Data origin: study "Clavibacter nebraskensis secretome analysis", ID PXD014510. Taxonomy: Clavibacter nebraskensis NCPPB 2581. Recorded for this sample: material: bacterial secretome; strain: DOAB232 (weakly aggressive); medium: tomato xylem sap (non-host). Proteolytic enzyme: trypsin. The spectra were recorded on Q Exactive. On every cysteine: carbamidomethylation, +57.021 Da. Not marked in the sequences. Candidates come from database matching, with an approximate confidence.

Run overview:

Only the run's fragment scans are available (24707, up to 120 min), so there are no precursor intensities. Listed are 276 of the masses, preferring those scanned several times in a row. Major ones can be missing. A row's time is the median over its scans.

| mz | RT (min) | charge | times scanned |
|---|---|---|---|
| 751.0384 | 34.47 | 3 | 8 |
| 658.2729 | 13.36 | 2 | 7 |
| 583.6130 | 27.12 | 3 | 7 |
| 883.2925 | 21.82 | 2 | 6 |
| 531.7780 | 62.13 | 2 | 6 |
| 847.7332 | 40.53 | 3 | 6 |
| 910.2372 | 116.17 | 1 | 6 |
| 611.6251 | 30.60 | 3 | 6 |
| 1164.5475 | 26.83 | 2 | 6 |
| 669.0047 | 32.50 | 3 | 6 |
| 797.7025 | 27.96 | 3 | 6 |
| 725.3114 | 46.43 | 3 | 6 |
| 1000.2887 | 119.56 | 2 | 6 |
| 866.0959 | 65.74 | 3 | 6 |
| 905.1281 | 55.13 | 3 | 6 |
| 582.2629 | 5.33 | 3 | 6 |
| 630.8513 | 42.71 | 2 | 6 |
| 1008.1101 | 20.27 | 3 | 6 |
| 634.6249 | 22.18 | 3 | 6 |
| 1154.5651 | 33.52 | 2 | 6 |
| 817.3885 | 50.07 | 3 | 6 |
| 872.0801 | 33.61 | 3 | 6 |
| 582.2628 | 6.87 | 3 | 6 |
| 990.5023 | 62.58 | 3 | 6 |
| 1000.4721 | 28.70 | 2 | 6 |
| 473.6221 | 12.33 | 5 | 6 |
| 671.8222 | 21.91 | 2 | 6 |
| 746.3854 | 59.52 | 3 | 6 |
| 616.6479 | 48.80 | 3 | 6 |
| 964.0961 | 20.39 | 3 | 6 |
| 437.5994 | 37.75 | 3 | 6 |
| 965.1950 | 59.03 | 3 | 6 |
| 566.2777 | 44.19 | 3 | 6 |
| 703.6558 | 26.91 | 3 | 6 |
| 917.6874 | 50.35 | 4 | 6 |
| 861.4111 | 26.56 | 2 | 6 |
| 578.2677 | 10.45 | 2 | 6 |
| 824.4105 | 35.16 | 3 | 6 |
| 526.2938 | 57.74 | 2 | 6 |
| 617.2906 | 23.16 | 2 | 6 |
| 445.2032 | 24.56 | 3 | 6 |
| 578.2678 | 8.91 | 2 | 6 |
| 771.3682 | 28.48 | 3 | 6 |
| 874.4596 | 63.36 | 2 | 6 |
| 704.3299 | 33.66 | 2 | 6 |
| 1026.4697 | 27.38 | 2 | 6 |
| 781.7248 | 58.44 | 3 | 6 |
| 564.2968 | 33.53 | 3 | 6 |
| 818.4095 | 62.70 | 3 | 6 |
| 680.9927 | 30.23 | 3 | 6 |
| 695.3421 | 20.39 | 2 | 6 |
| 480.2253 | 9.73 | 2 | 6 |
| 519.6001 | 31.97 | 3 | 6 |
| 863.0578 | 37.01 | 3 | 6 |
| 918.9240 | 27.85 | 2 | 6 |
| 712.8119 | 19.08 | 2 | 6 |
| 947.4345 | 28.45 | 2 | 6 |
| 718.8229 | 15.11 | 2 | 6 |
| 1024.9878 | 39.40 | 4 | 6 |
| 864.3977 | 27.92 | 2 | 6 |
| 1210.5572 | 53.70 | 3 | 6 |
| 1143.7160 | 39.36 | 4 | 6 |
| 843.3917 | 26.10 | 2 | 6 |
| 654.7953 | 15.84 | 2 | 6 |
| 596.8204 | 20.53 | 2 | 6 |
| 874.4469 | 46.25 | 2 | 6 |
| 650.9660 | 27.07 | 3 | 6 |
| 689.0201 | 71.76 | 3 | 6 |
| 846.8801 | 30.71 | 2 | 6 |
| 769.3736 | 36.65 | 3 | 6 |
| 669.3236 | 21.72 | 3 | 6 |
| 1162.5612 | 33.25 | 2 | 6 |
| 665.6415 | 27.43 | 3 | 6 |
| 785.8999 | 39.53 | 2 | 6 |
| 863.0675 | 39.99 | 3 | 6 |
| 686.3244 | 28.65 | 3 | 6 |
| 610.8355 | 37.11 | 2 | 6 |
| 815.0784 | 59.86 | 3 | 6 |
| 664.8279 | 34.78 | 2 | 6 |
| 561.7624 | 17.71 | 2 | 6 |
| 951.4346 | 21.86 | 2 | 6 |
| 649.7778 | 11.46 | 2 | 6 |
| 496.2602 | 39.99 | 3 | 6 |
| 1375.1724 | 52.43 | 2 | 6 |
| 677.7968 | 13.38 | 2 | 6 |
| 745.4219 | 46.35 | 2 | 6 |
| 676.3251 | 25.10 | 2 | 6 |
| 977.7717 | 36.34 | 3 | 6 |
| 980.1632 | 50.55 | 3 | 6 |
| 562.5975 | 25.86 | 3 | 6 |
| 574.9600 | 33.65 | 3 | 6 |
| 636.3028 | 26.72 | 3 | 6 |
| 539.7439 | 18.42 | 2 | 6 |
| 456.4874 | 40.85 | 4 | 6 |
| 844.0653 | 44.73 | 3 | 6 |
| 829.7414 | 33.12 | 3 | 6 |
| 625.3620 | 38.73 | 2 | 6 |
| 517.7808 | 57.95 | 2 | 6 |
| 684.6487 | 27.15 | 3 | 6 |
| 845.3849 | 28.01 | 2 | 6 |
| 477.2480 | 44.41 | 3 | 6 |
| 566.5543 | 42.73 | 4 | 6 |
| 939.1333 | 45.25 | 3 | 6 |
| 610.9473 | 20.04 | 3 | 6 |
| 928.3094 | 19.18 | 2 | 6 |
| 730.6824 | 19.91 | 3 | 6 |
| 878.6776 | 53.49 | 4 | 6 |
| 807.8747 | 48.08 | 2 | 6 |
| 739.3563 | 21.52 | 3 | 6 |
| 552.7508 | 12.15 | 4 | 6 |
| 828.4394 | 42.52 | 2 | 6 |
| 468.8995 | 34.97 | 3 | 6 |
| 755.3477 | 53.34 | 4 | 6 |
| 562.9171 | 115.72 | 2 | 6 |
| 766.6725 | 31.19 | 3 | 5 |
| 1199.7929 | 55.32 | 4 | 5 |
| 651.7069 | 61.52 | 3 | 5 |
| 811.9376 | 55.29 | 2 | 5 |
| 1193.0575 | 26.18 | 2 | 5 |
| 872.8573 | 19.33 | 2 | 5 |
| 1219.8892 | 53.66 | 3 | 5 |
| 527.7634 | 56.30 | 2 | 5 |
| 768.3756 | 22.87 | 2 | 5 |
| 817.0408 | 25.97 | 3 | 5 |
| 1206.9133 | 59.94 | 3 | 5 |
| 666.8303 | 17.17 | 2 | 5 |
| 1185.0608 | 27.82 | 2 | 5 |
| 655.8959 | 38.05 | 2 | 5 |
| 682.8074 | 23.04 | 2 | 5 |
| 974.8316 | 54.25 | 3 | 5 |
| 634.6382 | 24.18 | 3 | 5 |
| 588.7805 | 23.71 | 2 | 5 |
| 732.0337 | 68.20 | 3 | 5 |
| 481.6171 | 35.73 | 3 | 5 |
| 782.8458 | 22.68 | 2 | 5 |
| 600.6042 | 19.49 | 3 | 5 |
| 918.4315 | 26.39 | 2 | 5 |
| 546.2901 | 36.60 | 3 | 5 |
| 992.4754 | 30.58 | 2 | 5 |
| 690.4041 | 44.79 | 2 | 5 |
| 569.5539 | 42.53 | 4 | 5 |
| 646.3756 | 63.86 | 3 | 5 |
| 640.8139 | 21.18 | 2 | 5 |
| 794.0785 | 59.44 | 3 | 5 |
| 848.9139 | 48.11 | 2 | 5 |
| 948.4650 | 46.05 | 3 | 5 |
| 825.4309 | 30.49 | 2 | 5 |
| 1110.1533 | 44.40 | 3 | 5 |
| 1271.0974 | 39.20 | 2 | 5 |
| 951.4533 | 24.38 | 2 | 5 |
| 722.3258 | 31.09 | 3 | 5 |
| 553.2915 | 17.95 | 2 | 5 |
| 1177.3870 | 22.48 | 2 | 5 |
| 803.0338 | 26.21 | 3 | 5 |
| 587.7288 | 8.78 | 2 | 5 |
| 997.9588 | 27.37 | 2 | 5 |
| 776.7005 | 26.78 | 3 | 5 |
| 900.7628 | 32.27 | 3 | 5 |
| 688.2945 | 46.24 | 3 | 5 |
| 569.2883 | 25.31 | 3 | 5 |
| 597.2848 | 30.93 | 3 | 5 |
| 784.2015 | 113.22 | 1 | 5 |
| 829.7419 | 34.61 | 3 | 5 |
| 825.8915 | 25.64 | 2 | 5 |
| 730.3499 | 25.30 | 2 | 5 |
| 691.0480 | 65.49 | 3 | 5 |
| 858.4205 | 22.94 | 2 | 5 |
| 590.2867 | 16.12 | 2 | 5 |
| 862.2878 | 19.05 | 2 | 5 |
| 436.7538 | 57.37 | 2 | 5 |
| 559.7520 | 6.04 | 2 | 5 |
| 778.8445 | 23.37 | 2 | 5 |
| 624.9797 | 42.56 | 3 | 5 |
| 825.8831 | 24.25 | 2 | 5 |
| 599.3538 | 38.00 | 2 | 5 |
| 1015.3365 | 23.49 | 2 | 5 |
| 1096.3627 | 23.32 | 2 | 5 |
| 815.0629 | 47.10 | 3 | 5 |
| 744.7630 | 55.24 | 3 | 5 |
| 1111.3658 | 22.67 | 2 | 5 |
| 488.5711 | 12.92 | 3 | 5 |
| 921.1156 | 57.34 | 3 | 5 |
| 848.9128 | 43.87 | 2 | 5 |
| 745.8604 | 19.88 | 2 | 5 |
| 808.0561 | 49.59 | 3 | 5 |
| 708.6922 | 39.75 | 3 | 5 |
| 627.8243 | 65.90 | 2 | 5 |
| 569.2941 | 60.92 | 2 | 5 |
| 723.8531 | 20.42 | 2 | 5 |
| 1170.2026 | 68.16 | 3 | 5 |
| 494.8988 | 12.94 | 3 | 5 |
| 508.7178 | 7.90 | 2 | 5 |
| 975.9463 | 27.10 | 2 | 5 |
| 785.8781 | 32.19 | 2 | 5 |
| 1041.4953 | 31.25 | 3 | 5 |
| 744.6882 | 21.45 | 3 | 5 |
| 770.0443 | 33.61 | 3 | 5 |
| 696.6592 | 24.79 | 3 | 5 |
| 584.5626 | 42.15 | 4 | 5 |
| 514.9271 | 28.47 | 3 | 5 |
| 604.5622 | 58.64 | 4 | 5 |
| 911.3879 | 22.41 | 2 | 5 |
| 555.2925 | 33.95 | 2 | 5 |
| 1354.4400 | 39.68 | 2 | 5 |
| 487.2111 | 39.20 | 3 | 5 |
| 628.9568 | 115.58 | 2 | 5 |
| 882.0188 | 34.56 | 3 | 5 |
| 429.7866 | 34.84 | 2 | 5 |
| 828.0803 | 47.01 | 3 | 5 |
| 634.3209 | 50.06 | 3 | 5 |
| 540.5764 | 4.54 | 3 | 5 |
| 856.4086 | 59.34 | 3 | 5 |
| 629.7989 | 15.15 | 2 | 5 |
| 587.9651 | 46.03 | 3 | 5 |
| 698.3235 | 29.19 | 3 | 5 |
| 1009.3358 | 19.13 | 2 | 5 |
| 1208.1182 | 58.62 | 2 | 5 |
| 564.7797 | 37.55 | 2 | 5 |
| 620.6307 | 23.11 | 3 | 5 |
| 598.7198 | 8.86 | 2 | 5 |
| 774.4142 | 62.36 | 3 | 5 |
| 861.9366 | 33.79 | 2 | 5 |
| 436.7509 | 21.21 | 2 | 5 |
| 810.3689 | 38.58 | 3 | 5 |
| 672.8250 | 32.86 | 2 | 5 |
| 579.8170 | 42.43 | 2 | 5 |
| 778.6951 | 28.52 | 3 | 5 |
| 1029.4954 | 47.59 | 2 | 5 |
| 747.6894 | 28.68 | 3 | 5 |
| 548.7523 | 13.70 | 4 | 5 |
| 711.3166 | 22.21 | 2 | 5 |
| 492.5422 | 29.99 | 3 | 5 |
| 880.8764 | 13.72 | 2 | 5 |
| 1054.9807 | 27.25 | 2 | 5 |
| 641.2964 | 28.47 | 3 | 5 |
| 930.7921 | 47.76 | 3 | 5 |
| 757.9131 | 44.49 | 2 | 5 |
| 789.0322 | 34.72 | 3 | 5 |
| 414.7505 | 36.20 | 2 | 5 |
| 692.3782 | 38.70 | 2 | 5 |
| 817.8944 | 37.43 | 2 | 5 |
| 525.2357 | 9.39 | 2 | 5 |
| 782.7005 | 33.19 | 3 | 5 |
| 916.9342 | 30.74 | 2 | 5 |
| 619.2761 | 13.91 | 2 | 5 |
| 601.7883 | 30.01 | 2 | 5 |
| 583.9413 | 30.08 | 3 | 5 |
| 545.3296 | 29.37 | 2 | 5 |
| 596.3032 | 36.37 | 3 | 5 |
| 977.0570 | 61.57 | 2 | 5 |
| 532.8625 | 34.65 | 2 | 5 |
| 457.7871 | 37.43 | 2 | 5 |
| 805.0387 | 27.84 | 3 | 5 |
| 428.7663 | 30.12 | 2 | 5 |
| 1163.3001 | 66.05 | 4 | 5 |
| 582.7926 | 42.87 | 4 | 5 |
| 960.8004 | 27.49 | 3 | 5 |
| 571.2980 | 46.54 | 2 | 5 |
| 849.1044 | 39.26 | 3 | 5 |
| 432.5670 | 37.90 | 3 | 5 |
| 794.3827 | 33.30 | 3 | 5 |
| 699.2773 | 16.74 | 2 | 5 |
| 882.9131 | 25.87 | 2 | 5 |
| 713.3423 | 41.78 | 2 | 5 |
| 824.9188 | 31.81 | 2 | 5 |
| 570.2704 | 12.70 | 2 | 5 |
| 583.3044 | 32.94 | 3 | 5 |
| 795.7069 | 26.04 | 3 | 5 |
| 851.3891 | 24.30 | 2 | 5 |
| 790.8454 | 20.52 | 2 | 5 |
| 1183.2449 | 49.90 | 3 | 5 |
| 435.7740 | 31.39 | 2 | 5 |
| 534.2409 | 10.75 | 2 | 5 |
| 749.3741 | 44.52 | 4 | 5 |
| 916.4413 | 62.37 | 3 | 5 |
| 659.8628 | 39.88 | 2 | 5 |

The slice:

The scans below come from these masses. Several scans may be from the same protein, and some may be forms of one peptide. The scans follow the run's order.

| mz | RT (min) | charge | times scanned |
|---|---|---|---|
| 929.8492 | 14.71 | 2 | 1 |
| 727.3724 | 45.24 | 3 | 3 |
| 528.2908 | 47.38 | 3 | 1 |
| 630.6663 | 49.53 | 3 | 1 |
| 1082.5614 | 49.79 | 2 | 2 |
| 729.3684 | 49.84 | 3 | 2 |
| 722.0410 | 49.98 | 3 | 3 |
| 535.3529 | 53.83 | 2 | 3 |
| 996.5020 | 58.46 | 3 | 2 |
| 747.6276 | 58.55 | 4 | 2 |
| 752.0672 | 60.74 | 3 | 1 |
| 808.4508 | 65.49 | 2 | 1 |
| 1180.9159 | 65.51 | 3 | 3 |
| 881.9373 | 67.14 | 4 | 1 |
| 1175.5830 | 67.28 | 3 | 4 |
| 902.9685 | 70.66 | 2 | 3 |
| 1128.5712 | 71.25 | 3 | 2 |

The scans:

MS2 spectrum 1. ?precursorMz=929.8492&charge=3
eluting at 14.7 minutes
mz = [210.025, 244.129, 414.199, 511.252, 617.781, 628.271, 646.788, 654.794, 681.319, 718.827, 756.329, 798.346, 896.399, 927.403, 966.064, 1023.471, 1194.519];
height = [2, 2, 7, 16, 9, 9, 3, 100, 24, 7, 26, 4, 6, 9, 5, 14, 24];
Fragment ions: no ion series assigned
Best hit: unassigned

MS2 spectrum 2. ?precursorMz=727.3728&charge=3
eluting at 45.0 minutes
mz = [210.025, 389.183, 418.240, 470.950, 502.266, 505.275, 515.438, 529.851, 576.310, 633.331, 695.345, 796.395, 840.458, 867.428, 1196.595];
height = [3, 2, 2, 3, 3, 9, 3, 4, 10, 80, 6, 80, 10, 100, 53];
Fragment ions:
mz,ion
418.24,y4
505.28,y5 +S
576.31,y6 +A
633.33,y7 +G
796.40,y8 +Y
867.43,y9 +A
502.27,b5
840.46,b8 +PLQ
1196.60,b12-H2O
389.18,internal-AIGM(ox)
Best hit: IAIGM(ox)PLQSDATVAYGASSVGR 0.90
Source protein: Endolytic murein transglycosylase (mltG, A0AAI8ZI32)

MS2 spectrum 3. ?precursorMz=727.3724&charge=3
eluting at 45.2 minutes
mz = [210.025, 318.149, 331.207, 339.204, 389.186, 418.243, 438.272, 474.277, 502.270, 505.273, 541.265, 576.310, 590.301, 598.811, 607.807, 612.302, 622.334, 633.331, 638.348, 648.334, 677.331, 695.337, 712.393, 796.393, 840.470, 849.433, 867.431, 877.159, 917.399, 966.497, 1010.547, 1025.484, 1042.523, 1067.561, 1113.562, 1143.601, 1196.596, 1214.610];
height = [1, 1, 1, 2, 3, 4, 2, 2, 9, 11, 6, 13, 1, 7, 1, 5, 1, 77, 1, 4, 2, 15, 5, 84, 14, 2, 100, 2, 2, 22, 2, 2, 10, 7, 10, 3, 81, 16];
The same precursor as scan 2 and at about the same time. Shared peaks include that scan's b5, b8, y4, y5, y6, y7, y8 and y9.
Fragment ions:
mz,ion
331.21,y3 +VGR
418.24,y4 +S
505.27,y5 +S
576.31,y6 +A
633.33,y7 +G
796.39,y8 +Y
867.43,y9 +A
966.50,y10 +V
502.27,b5
840.47,b8 +PLQ
1042.52,b10 +SD
1113.56,b11 +A
1214.61,b12 +T
438.27,b5-CH4SO
1196.60,b12-H2O
474.28,a5
318.15,internal-IGM(ox)
339.20,internal-PLQ
389.19,internal-AIGM(ox)
541.27,internal-PLQSD
612.30,internal-PLQSDA
Best hit: IAIGM(ox)PLQSDATVAYGASSVGR 0.99
Source protein: Endolytic murein transglycosylase (mltG, A0AAI8ZI32)

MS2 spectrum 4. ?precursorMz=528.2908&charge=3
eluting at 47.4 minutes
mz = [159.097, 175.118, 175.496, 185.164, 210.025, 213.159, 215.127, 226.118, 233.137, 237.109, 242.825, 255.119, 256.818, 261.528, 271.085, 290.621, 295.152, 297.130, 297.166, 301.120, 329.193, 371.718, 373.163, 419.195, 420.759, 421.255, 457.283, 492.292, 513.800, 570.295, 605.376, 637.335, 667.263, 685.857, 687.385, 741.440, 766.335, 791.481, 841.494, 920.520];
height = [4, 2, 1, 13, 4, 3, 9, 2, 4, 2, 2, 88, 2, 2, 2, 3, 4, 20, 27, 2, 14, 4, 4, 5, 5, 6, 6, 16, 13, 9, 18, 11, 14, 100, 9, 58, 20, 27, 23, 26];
Fragment ions:
mz,ion
175.12,y1 +R
421.26,y3 +FV
492.29,y4 +A
605.38,y5 +L
791.48,y7 +SV
920.52,y8 +E
637.34,y11^2 +TDH
685.86,y12^2 +P
213.16,b2 +VL
185.16,a2
667.26,internal-PTDHES
Best hit: VLPTDHESVLAFVR 0.99
Source protein: maltose alpha-D-glucosyltransferase (CMN_01694, A0AAI9EKF7)

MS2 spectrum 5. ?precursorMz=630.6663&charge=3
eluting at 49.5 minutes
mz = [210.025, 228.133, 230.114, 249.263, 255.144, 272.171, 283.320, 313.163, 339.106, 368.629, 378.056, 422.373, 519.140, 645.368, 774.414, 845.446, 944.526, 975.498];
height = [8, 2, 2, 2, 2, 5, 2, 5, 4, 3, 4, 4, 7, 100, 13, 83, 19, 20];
Fragment ions:
mz,ion
272.17,y2 +PR
645.37,y5 +PYI
774.41,y6 +E
845.45,y7 +A
944.53,y8 +V
228.13,b2 +VQ
255.14,y2-NH3
230.11,internal-TQ
Best hit: VQSAISMTQVAEPYIPR 0.90
Source protein: Uridylate kinase (pyrH, A0AAI8ZI23)

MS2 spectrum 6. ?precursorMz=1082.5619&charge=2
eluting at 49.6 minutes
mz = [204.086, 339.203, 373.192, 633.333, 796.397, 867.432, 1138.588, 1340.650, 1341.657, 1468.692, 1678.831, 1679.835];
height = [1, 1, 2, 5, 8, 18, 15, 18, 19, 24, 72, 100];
Relative to scan 3, this peptide measures about 15.99 Da lighter. Shared peaks include scan 3's y7, y8 and y9.
Fragment ions:
mz,ion
633.33,y7
796.40,y8 +Y
867.43,y9 +A
1138.59,y12 +ATV
1340.65,y14 +SD
1468.69,y15 +Q
1678.83,y17 +PL
339.20,internal-PLQ
373.19,internal-AIGM
1341.66,y14 13C
1679.84,y17 13C
Best hit: IAIGMPLQSDATVAYGASSVGR 0.90
Source protein: Endolytic murein transglycosylase (mltG, A0AAI8ZI32)

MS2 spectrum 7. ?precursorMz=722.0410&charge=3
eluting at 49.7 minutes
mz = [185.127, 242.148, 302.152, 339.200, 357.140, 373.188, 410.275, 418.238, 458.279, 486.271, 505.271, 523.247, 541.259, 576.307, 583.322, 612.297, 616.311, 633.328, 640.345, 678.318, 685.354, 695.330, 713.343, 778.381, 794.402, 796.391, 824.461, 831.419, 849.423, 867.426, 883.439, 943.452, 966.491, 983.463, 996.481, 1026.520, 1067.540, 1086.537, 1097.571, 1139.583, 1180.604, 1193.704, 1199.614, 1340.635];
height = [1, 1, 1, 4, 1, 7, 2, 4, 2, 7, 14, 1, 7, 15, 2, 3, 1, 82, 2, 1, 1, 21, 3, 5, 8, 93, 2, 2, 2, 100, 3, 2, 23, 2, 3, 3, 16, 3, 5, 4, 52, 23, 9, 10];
Same neutral mass as scan 6, in a different charge state and at about the same time. Recurring here: that scan's y7, y8, y9 and y14.
Fragment ions:
mz,ion
418.24,y4
505.27,y5 +S
576.31,y6 +A
633.33,y7 +G
796.39,y8 +Y
867.43,y9 +A
966.49,y10 +V
1067.54,y11 +T
1340.64,y14 +SDA
185.13,b2 +IA
486.27,b5 +IGM
583.32,b6 +P
824.46,b8 +LQ
1026.52,b10 +SD
1097.57,b11 +A
778.38,y8-H2O
849.42,y9-H2O
1180.60,b12-H2O
458.28,a5
242.15,internal-LQ
302.15,internal-IGM
339.20,internal-PLQ
373.19,internal-AIGM
541.26,internal-PLQSD
612.30,internal-PLQSDA
Best hit: IAIGMPLQSDATVAYGASSVGR 0.99
Source protein: Endolytic murein transglycosylase (mltG, A0AAI8ZI32)

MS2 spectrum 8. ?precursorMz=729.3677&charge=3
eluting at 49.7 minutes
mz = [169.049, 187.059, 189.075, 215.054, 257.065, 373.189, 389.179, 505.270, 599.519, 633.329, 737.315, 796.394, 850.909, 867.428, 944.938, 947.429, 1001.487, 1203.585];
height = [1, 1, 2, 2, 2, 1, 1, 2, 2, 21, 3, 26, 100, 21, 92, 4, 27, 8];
Fragment ions:
mz,ion
505.27,y5
633.33,y7 +GA
796.39,y8 +Y
867.43,y9 +A
850.91,y17^2
944.94,y19^2 +GM
1001.49,y20^2 +I
373.19,internal-AIGM
Best hit: IAIGMPLQSDATVAYGASSVGR with a sodium ion in place of a proton (+21.982 Da); the site is not settled 0.40 / another sequence or form 0.60
Source protein: Endolytic murein transglycosylase (mltG, A0AAI8ZI32), if the peptide is right

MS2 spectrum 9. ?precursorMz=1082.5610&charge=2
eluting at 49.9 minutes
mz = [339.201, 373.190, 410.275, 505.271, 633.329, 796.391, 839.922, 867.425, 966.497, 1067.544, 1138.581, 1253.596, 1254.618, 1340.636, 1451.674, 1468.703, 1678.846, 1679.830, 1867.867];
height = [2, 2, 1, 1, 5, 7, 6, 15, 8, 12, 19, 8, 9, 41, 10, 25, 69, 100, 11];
Same precursor as scan 6 and at about the same time. Shared peaks include that scan's y7, y8, y9, y12, y14, y15 and y17.
Fragment ions:
mz,ion
505.27,y5
633.33,y7 +GA
796.39,y8 +Y
867.43,y9 +A
966.50,y10 +V
1067.54,y11 +T
1138.58,y12 +A
1253.60,y13 +D
1340.64,y14 +S
1468.70,y15 +Q
1678.85,y17 +PL
839.92,y17^2
1451.67,y15-NH3
339.20,internal-PLQ
373.19,internal-AIGM
Best hit: IAIGMPLQSDATVAYGASSVGR 0.99
Source protein: Endolytic murein transglycosylase (mltG, A0AAI8ZI32)

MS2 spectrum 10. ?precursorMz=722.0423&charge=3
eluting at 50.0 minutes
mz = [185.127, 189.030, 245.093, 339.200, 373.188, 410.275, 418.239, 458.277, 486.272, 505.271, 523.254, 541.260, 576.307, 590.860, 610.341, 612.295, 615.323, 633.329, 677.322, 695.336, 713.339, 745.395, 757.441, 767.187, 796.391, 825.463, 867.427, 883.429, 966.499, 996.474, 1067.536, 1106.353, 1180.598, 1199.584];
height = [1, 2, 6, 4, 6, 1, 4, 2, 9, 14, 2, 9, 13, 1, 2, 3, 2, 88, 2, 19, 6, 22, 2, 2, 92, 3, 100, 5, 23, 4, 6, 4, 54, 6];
The same neutral mass as scan 9, at another charge and at about the same time. Shared peaks include that scan's y5, y7, y8, y9, y10 and y11.
Fragment ions:
mz,ion
418.24,y4
505.27,y5 +S
576.31,y6 +A
633.33,y7 +G
796.39,y8 +Y
867.43,y9 +A
966.50,y10 +V
1067.54,y11 +T
185.13,b2 +IA
486.27,b5 +IGM
615.32,y7-H2O
1180.60,b12-H2O
458.28,a5
339.20,internal-PLQ
373.19,internal-AIGM
541.26,internal-PLQSD
612.30,internal-PLQSDA
Best hit: IAIGMPLQSDATVAYGASSVGR 0.90
Source protein: Endolytic murein transglycosylase (mltG, A0AAI8ZI32)

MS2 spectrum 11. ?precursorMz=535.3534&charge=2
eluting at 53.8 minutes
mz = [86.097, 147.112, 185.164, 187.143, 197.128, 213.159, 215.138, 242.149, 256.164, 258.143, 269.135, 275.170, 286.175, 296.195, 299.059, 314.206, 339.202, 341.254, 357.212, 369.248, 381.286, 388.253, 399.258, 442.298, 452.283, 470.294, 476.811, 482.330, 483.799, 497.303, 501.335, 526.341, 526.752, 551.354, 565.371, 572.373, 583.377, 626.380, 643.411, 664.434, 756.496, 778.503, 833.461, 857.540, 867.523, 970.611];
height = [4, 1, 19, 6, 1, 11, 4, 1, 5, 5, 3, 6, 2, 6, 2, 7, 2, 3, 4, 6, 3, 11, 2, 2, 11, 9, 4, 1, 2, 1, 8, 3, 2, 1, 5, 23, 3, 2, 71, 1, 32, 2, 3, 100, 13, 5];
Fragment ions:
mz,ion
147.11,y1 +K
275.17,y2 +Q
388.25,y3 +I
501.34,y4 +L
572.37,y5 +A
643.41,y6 +A
756.50,y7 +L
857.54,y8 +T
213.16,b2 +VL
314.21,b3 +T
258.14,y2-NH3
626.38,y6-NH3
476.81,y9-H2O^2
296.20,b3-H2O
551.35,b6-H2O
664.43,b7-H2O
185.16,a2
526.34,precursor-H2O^2
187.14,internal-LT-CO
197.13,internal-LT-H2O
215.14,internal-LT
242.15,internal-IQ
256.16,internal-LAA
286.18,internal-TLA
357.21,internal-TLAA
369.25,internal-LAAL
399.26,internal-LTLA
86.10,immonium L/I
Best hit: VLTLAALIQK 0.99
Source protein: Endolytic murein transglycosylase (mltG, A0AAI8ZI32)

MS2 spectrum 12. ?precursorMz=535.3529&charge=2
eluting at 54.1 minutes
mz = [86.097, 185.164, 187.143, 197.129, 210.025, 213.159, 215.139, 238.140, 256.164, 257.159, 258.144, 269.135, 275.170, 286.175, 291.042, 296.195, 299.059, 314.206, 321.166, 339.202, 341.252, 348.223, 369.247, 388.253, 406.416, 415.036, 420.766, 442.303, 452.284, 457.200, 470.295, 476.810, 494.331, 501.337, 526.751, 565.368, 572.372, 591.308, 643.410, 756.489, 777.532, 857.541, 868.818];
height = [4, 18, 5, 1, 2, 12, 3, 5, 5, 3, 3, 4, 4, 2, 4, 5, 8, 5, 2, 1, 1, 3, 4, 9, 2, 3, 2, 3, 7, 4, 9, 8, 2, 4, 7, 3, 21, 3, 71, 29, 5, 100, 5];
Same precursor as scan 11 and at about the same time. Shared peaks include that scan's b3, y2, y3, y4, y5, y6, y7 and y8.
Fragment ions:
mz,ion
275.17,y2 +QK
388.25,y3 +I
501.34,y4 +L
572.37,y5 +A
643.41,y6 +A
756.49,y7 +L
857.54,y8 +T
213.16,b2 +VL
314.21,b3 +T
257.16,y2-H2O
258.14,y2-NH3
476.81,y9-H2O^2
296.20,b3-H2O
185.16,a2
187.14,internal-LT-CO
197.13,internal-LT-H2O
215.14,internal-LT
256.16,internal-LAA
286.18,internal-TLA
369.25,internal-LAAL
86.10,immonium L/I
Best hit: VLTLAALIQK 0.99
Source protein: Endolytic murein transglycosylase (mltG, A0AAI8ZI32)

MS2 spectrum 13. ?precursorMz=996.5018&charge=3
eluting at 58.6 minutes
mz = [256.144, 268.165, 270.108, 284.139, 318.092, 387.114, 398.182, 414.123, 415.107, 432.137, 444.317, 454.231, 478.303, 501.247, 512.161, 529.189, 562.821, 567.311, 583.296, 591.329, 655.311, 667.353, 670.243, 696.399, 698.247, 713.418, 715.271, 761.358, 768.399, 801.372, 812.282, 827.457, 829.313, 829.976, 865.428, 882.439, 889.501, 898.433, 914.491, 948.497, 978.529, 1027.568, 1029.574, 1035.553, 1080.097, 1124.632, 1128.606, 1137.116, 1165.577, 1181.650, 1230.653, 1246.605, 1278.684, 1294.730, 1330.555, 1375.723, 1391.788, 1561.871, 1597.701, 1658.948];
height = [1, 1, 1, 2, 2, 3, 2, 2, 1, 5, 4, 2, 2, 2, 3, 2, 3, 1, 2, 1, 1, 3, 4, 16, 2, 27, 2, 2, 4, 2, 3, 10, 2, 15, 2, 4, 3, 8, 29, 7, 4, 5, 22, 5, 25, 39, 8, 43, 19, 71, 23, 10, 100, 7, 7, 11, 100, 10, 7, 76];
Fragment ions:
mz,ion
444.32,y4
713.42,y7 +PGD
827.46,y8 +N
914.49,y9 +S
1027.57,y10 +I
1124.63,y11 +P
562.82,y11^2
1181.65,y12 +G
591.33,y12^2
1294.73,y13 +I
1391.79,y14 +P
696.40,y14^2
1658.95,y17 +PGL
829.98,y17^2
1029.57,y20^2 +YVH
1080.10,y21^2 +T
1137.12,y22^2 +N
1278.68,y24^2 +PW
318.09,b3 +SDD
432.14,b4 +N
529.19,b5 +P
715.27,b6 +W
829.31,b7 +N
889.50,y18-H2O^2
1128.61,y22-NH3^2
414.12,b4-H2O
415.11,b4-NH3
512.16,b5-NH3
698.25,b6-NH3
812.28,b7-NH3
256.14,internal-PW-CO
268.17,internal-PGL
270.11,internal-PGD
284.14,internal-PW
398.18,internal-NPW
454.23,internal-PGDLA
478.30,internal-PGLPI
501.25,internal-TYVH
567.31,internal-PGDLAI
761.36,internal-PWNTYV
Best hit: SDDNPWNTYVHPGLPIGPISNPGDLAIK 0.99
Source protein: Endolytic murein transglycosylase (mltG, A0AAI8ZI32)

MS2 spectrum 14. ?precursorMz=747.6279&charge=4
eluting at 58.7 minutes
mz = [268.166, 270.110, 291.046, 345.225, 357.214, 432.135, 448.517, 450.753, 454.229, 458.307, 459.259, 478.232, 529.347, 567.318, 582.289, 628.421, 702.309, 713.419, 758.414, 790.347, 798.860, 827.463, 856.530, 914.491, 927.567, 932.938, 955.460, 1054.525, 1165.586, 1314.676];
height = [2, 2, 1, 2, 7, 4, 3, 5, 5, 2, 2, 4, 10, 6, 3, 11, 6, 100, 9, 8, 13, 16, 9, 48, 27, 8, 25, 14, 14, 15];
The same neutral mass as scan 13, at another charge and at about the same time. The peaks in common include scan 13's b4, y7, y8 and y9.
Fragment ions:
mz,ion
713.42,y7
357.21,y7^2
827.46,y8 +N
914.49,y9 +S
758.41,y22^3
432.14,b4
798.86,b14^2
790.35,b14-NH3^2
268.17,internal-PGL
270.11,internal-PGD
454.23,internal-PGDLA
478.23,internal-NTYV
Best hit: SDDNPWNTYVHPGLPIGPISNPGDLAIK 0.60 / another sequence or form 0.40
Source protein: Endolytic murein transglycosylase (mltG, A0AAI8ZI32), if the peptide is right

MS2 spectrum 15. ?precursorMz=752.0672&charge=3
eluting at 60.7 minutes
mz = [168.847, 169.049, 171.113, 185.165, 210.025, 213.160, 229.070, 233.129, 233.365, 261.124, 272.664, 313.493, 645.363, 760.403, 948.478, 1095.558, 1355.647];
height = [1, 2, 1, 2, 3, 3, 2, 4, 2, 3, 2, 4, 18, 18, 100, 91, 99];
Fragment ions:
mz,ion
272.66,y5^2
645.36,y6 +T
760.40,y7 +D
948.48,y9 +ST
1095.56,y10 +F
1355.65,y12 +PY
213.16,b2 +IV
185.17,a2
171.11,internal-GL
233.13,internal-PY-CO
261.12,internal-PY
Best hit: IVIFGAGAGLPYFSTDTVAAQR 0.90
Source protein: Uridylate kinase (pyrH, A0AAI8ZI23)

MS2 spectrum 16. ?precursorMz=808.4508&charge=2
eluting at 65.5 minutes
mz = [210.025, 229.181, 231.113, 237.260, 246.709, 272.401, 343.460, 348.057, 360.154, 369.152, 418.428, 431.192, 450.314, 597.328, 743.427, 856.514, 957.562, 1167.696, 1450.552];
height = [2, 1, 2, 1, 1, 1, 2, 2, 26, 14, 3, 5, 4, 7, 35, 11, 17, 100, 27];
Fragment ions:
mz,ion
743.43,y7
856.51,y8 +L
957.56,y9 +T
1167.70,y11 +PI
360.15,b3-H2O
431.19,b4-H2O
597.33,internal-PGLTLD
Best hit: (ac)-SFTAPITLPGLTLDK 0.90
Source protein: maltose alpha-D-glucosyltransferase (CMN_01694, A0AAI9EKF7)

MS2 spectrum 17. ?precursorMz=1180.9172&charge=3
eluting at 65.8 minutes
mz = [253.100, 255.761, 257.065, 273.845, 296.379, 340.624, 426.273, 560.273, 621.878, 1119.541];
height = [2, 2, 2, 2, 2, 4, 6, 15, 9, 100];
Fragment ions:
mz,ion
1119.54,y11
560.27,y11^2
426.27,b5
Best hit: AALGIPAEAPNIEGYLFPATYDFPPGTSATDM(ox)VK 0.55 / another sequence or form 0.45
Source protein: Endolytic murein transglycosylase (mltG, A0AAI8ZI32), if the peptide is right

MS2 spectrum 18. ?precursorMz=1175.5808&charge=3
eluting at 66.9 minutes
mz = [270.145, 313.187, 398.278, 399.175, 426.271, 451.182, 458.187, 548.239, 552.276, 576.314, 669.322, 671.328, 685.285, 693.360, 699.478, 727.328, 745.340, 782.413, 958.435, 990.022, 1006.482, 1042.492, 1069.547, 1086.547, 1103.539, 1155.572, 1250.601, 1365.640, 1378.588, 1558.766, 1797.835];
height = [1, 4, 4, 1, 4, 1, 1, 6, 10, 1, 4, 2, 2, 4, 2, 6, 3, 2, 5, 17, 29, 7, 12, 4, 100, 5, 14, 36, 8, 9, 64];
Fragment ions:
mz,ion
1006.48,y10
1103.54,y11 +P
552.28,y11^2
1250.60,y12 +F
1365.64,y13 +D
1797.84,y17
313.19,b4
426.27,b5 +I
398.28,a5
270.15,internal-PAT
451.18,internal-ATYD
Best hit: AALGIPAEAPNIEGYLFPATYDFPPGTSATDMVK 0.60 / another sequence or form 0.40
Source protein: Endolytic murein transglycosylase (mltG, A0AAI8ZI32), if the peptide is right

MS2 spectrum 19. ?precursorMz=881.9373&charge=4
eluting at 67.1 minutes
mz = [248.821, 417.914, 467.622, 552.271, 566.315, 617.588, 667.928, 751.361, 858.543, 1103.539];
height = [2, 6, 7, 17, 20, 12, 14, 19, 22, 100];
Fragment ions:
mz,ion
751.36,y7
1103.54,y11
552.27,y11^2
Best hit: AALGIPAEAPNIEGYLFPATYDFPPGTSATDMVK 0.60 / another sequence or form 0.40
Source protein: Endolytic murein transglycosylase (mltG, A0AAI8ZI32), if the peptide is right

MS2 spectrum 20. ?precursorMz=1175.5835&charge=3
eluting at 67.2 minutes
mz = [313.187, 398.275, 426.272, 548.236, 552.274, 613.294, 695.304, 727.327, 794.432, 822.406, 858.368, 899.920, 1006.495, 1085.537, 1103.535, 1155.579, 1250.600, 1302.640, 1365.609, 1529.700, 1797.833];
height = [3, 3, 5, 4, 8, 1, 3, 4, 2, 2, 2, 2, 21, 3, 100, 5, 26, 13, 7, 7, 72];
Fragment ions:
mz,ion
1006.50,y10
1103.54,y11 +P
552.27,y11^2
1250.60,y12 +F
1365.61,y13 +D
1797.83,y17
313.19,b4
426.27,b5 +I
794.43,b9
1085.54,y11-H2O
398.28,a5
548.24,internal-PATYD
695.30,internal-PATYDF
Best hit: AALGIPAEAPNIEGYLFPATYDFPPGTSATDMVK 0.60 / another sequence or form 0.40
Source protein: Endolytic murein transglycosylase (mltG, A0AAI8ZI32), if the peptide is right

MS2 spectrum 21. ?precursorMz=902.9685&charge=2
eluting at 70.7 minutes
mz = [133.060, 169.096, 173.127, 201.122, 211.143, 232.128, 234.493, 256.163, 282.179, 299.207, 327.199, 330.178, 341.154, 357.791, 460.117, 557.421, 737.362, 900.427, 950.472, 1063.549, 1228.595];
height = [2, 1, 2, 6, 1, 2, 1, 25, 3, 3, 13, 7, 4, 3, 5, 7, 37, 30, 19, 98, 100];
Fragment ions:
mz,ion
133.06,y1 +N
232.13,y2 +V
256.16,b3 +AAL
327.20,b4 +A
950.47,b10
1063.55,b11 +L
299.21,a4
169.10,internal-AP
173.13,internal-VT-CO
201.12,internal-VT
282.18,internal-LAP
Best hit: AALAPADGPWLYFVTVN 0.90
Source protein: Endolytic murein transglycosylase (mltG, A0AAI8ZI32)

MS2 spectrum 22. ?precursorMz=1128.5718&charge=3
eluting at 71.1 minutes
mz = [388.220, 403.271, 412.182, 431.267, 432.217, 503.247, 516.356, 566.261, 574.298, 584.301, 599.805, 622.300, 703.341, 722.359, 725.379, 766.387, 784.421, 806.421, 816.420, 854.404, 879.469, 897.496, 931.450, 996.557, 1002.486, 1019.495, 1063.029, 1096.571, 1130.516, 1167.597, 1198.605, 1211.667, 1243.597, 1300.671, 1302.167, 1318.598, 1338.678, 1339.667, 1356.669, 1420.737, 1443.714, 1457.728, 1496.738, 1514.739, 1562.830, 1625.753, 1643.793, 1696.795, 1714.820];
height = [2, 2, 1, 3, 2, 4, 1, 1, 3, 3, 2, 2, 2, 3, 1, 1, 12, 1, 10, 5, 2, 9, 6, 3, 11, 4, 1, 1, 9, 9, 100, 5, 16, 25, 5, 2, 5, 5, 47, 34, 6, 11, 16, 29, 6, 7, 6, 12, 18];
Fragment ions:
mz,ion
432.22,y4
574.30,y6 +AA
703.34,y7 +E
816.42,y8 +L
931.45,y9 +D
1002.49,y10 +A
1198.61,y12 +PV
599.81,y12^2
1356.67,y14 +GT
1457.73,y15 +T
1514.74,y16 +G
1643.79,y17 +E
1714.82,y18 +A
725.38,b7
1096.57,b11
1167.60,b12 +A
1443.71,b14 +FE
1338.68,y14-H2O
1339.67,y14-NH3
1496.74,y16-H2O
1625.75,y17-H2O
1696.80,y18-H2O
879.47,b9-H2O
412.18,internal-PEGQ
Best hit: VTIPEGQTAAQAFELIAEGTGTPVADLEAAAADR 0.90
Source protein: Endolytic murein transglycosylase (mltG, A0AAI8ZI32)

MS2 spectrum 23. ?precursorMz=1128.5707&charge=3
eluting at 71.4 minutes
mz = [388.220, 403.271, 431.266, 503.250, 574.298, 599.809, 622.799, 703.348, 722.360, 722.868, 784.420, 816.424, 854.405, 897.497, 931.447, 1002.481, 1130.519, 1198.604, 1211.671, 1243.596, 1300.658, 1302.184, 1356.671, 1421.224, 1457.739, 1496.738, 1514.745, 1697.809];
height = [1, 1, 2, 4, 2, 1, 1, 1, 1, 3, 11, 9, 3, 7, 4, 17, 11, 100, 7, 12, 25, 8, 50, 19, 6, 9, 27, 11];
The same precursor as scan 22 and at about the same time. Recurring here: that scan's y8, y9, y10, y12, y12^2, y14, y15 and y16.
Fragment ions:
mz,ion
503.25,y5
574.30,y6 +A
703.35,y7 +E
816.42,y8 +L
931.45,y9 +D
1002.48,y10 +A
1198.60,y12 +PV
599.81,y12^2
1356.67,y14 +GT
1457.74,y15 +T
1514.75,y16 +G
1496.74,y16-H2O
1697.81,y18-NH3
Best hit: VTIPEGQTAAQAFELIAEGTGTPVADLEAAAADR 0.90
Source protein: Endolytic murein transglycosylase (mltG, A0AAI8ZI32)

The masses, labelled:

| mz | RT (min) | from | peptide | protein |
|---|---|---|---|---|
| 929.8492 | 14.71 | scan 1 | unknown | - |
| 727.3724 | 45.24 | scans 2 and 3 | IAIGM(ox)PLQSDATVAYGASSVGR | mltG |
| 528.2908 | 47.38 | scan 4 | VLPTDHESVLAFVR | maltose alpha-D-glucosyltransferase (A0AAI9EKF7) |
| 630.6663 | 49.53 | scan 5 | VQSAISMTQVAEPYIPR | pyrH |
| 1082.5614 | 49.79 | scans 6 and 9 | IAIGMPLQSDATVAYGASSVGR | mltG |
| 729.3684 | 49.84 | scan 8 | IAIGMPLQSDATVAYGASSVGR, carrying a sodium ion in place of a proton (+21.982 Da) at an undetermined site (only a guess) | mltG, if the peptide is right |
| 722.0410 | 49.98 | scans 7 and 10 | IAIGMPLQSDATVAYGASSVGR | mltG |
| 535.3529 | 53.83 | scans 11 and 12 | VLTLAALIQK | mltG |
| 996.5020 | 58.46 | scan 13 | SDDNPWNTYVHPGLPIGPISNPGDLAIK | mltG |
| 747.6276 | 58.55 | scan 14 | SDDNPWNTYVHPGLPIGPISNPGDLAIK (uncertain) | mltG, if the peptide is right |
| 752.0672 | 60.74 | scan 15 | IVIFGAGAGLPYFSTDTVAAQR | pyrH |
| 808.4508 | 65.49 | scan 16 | (ac)-SFTAPITLPGLTLDK | maltose alpha-D-glucosyltransferase (A0AAI9EKF7) |
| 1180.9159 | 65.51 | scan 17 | AALGIPAEAPNIEGYLFPATYDFPPGTSATDM(ox)VK (uncertain) | mltG, if the peptide is right |
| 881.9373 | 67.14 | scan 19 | AALGIPAEAPNIEGYLFPATYDFPPGTSATDMVK (uncertain) | mltG, if the peptide is right |
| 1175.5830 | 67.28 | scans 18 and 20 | AALGIPAEAPNIEGYLFPATYDFPPGTSATDMVK (uncertain) | mltG, if the peptide is right |
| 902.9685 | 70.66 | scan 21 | AALAPADGPWLYFVTVN | mltG |
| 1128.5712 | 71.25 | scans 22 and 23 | VTIPEGQTAAQAFELIAEGTGTPVADLEAAAADR | mltG |

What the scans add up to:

- Scans 2, 3, 6, 7, 9, 10, 11, 12, 13, 21, 22 and 23: 5 peptides of Endolytic murein transglycosylase (mltG, A0AAI8ZI32). These scans cover residues 196-229, 286-295, 314-335 and 344-388 of its 421 residues. Scans 8, 14, 17, 18, 19 and 20 may belong here too.
- Scans 4 and 16: 2 peptides of maltose alpha-D-glucosyltransferase (CMN_01694, A0AAI9EKF7). These scans cover residues 2-16 and 478-491 of its 573 residues.
- Scans 5 and 15: 2 peptides of Uridylate kinase (pyrH, A0AAI8ZI23). These scans cover residues 100-116 and 127-148 of its 238 residues.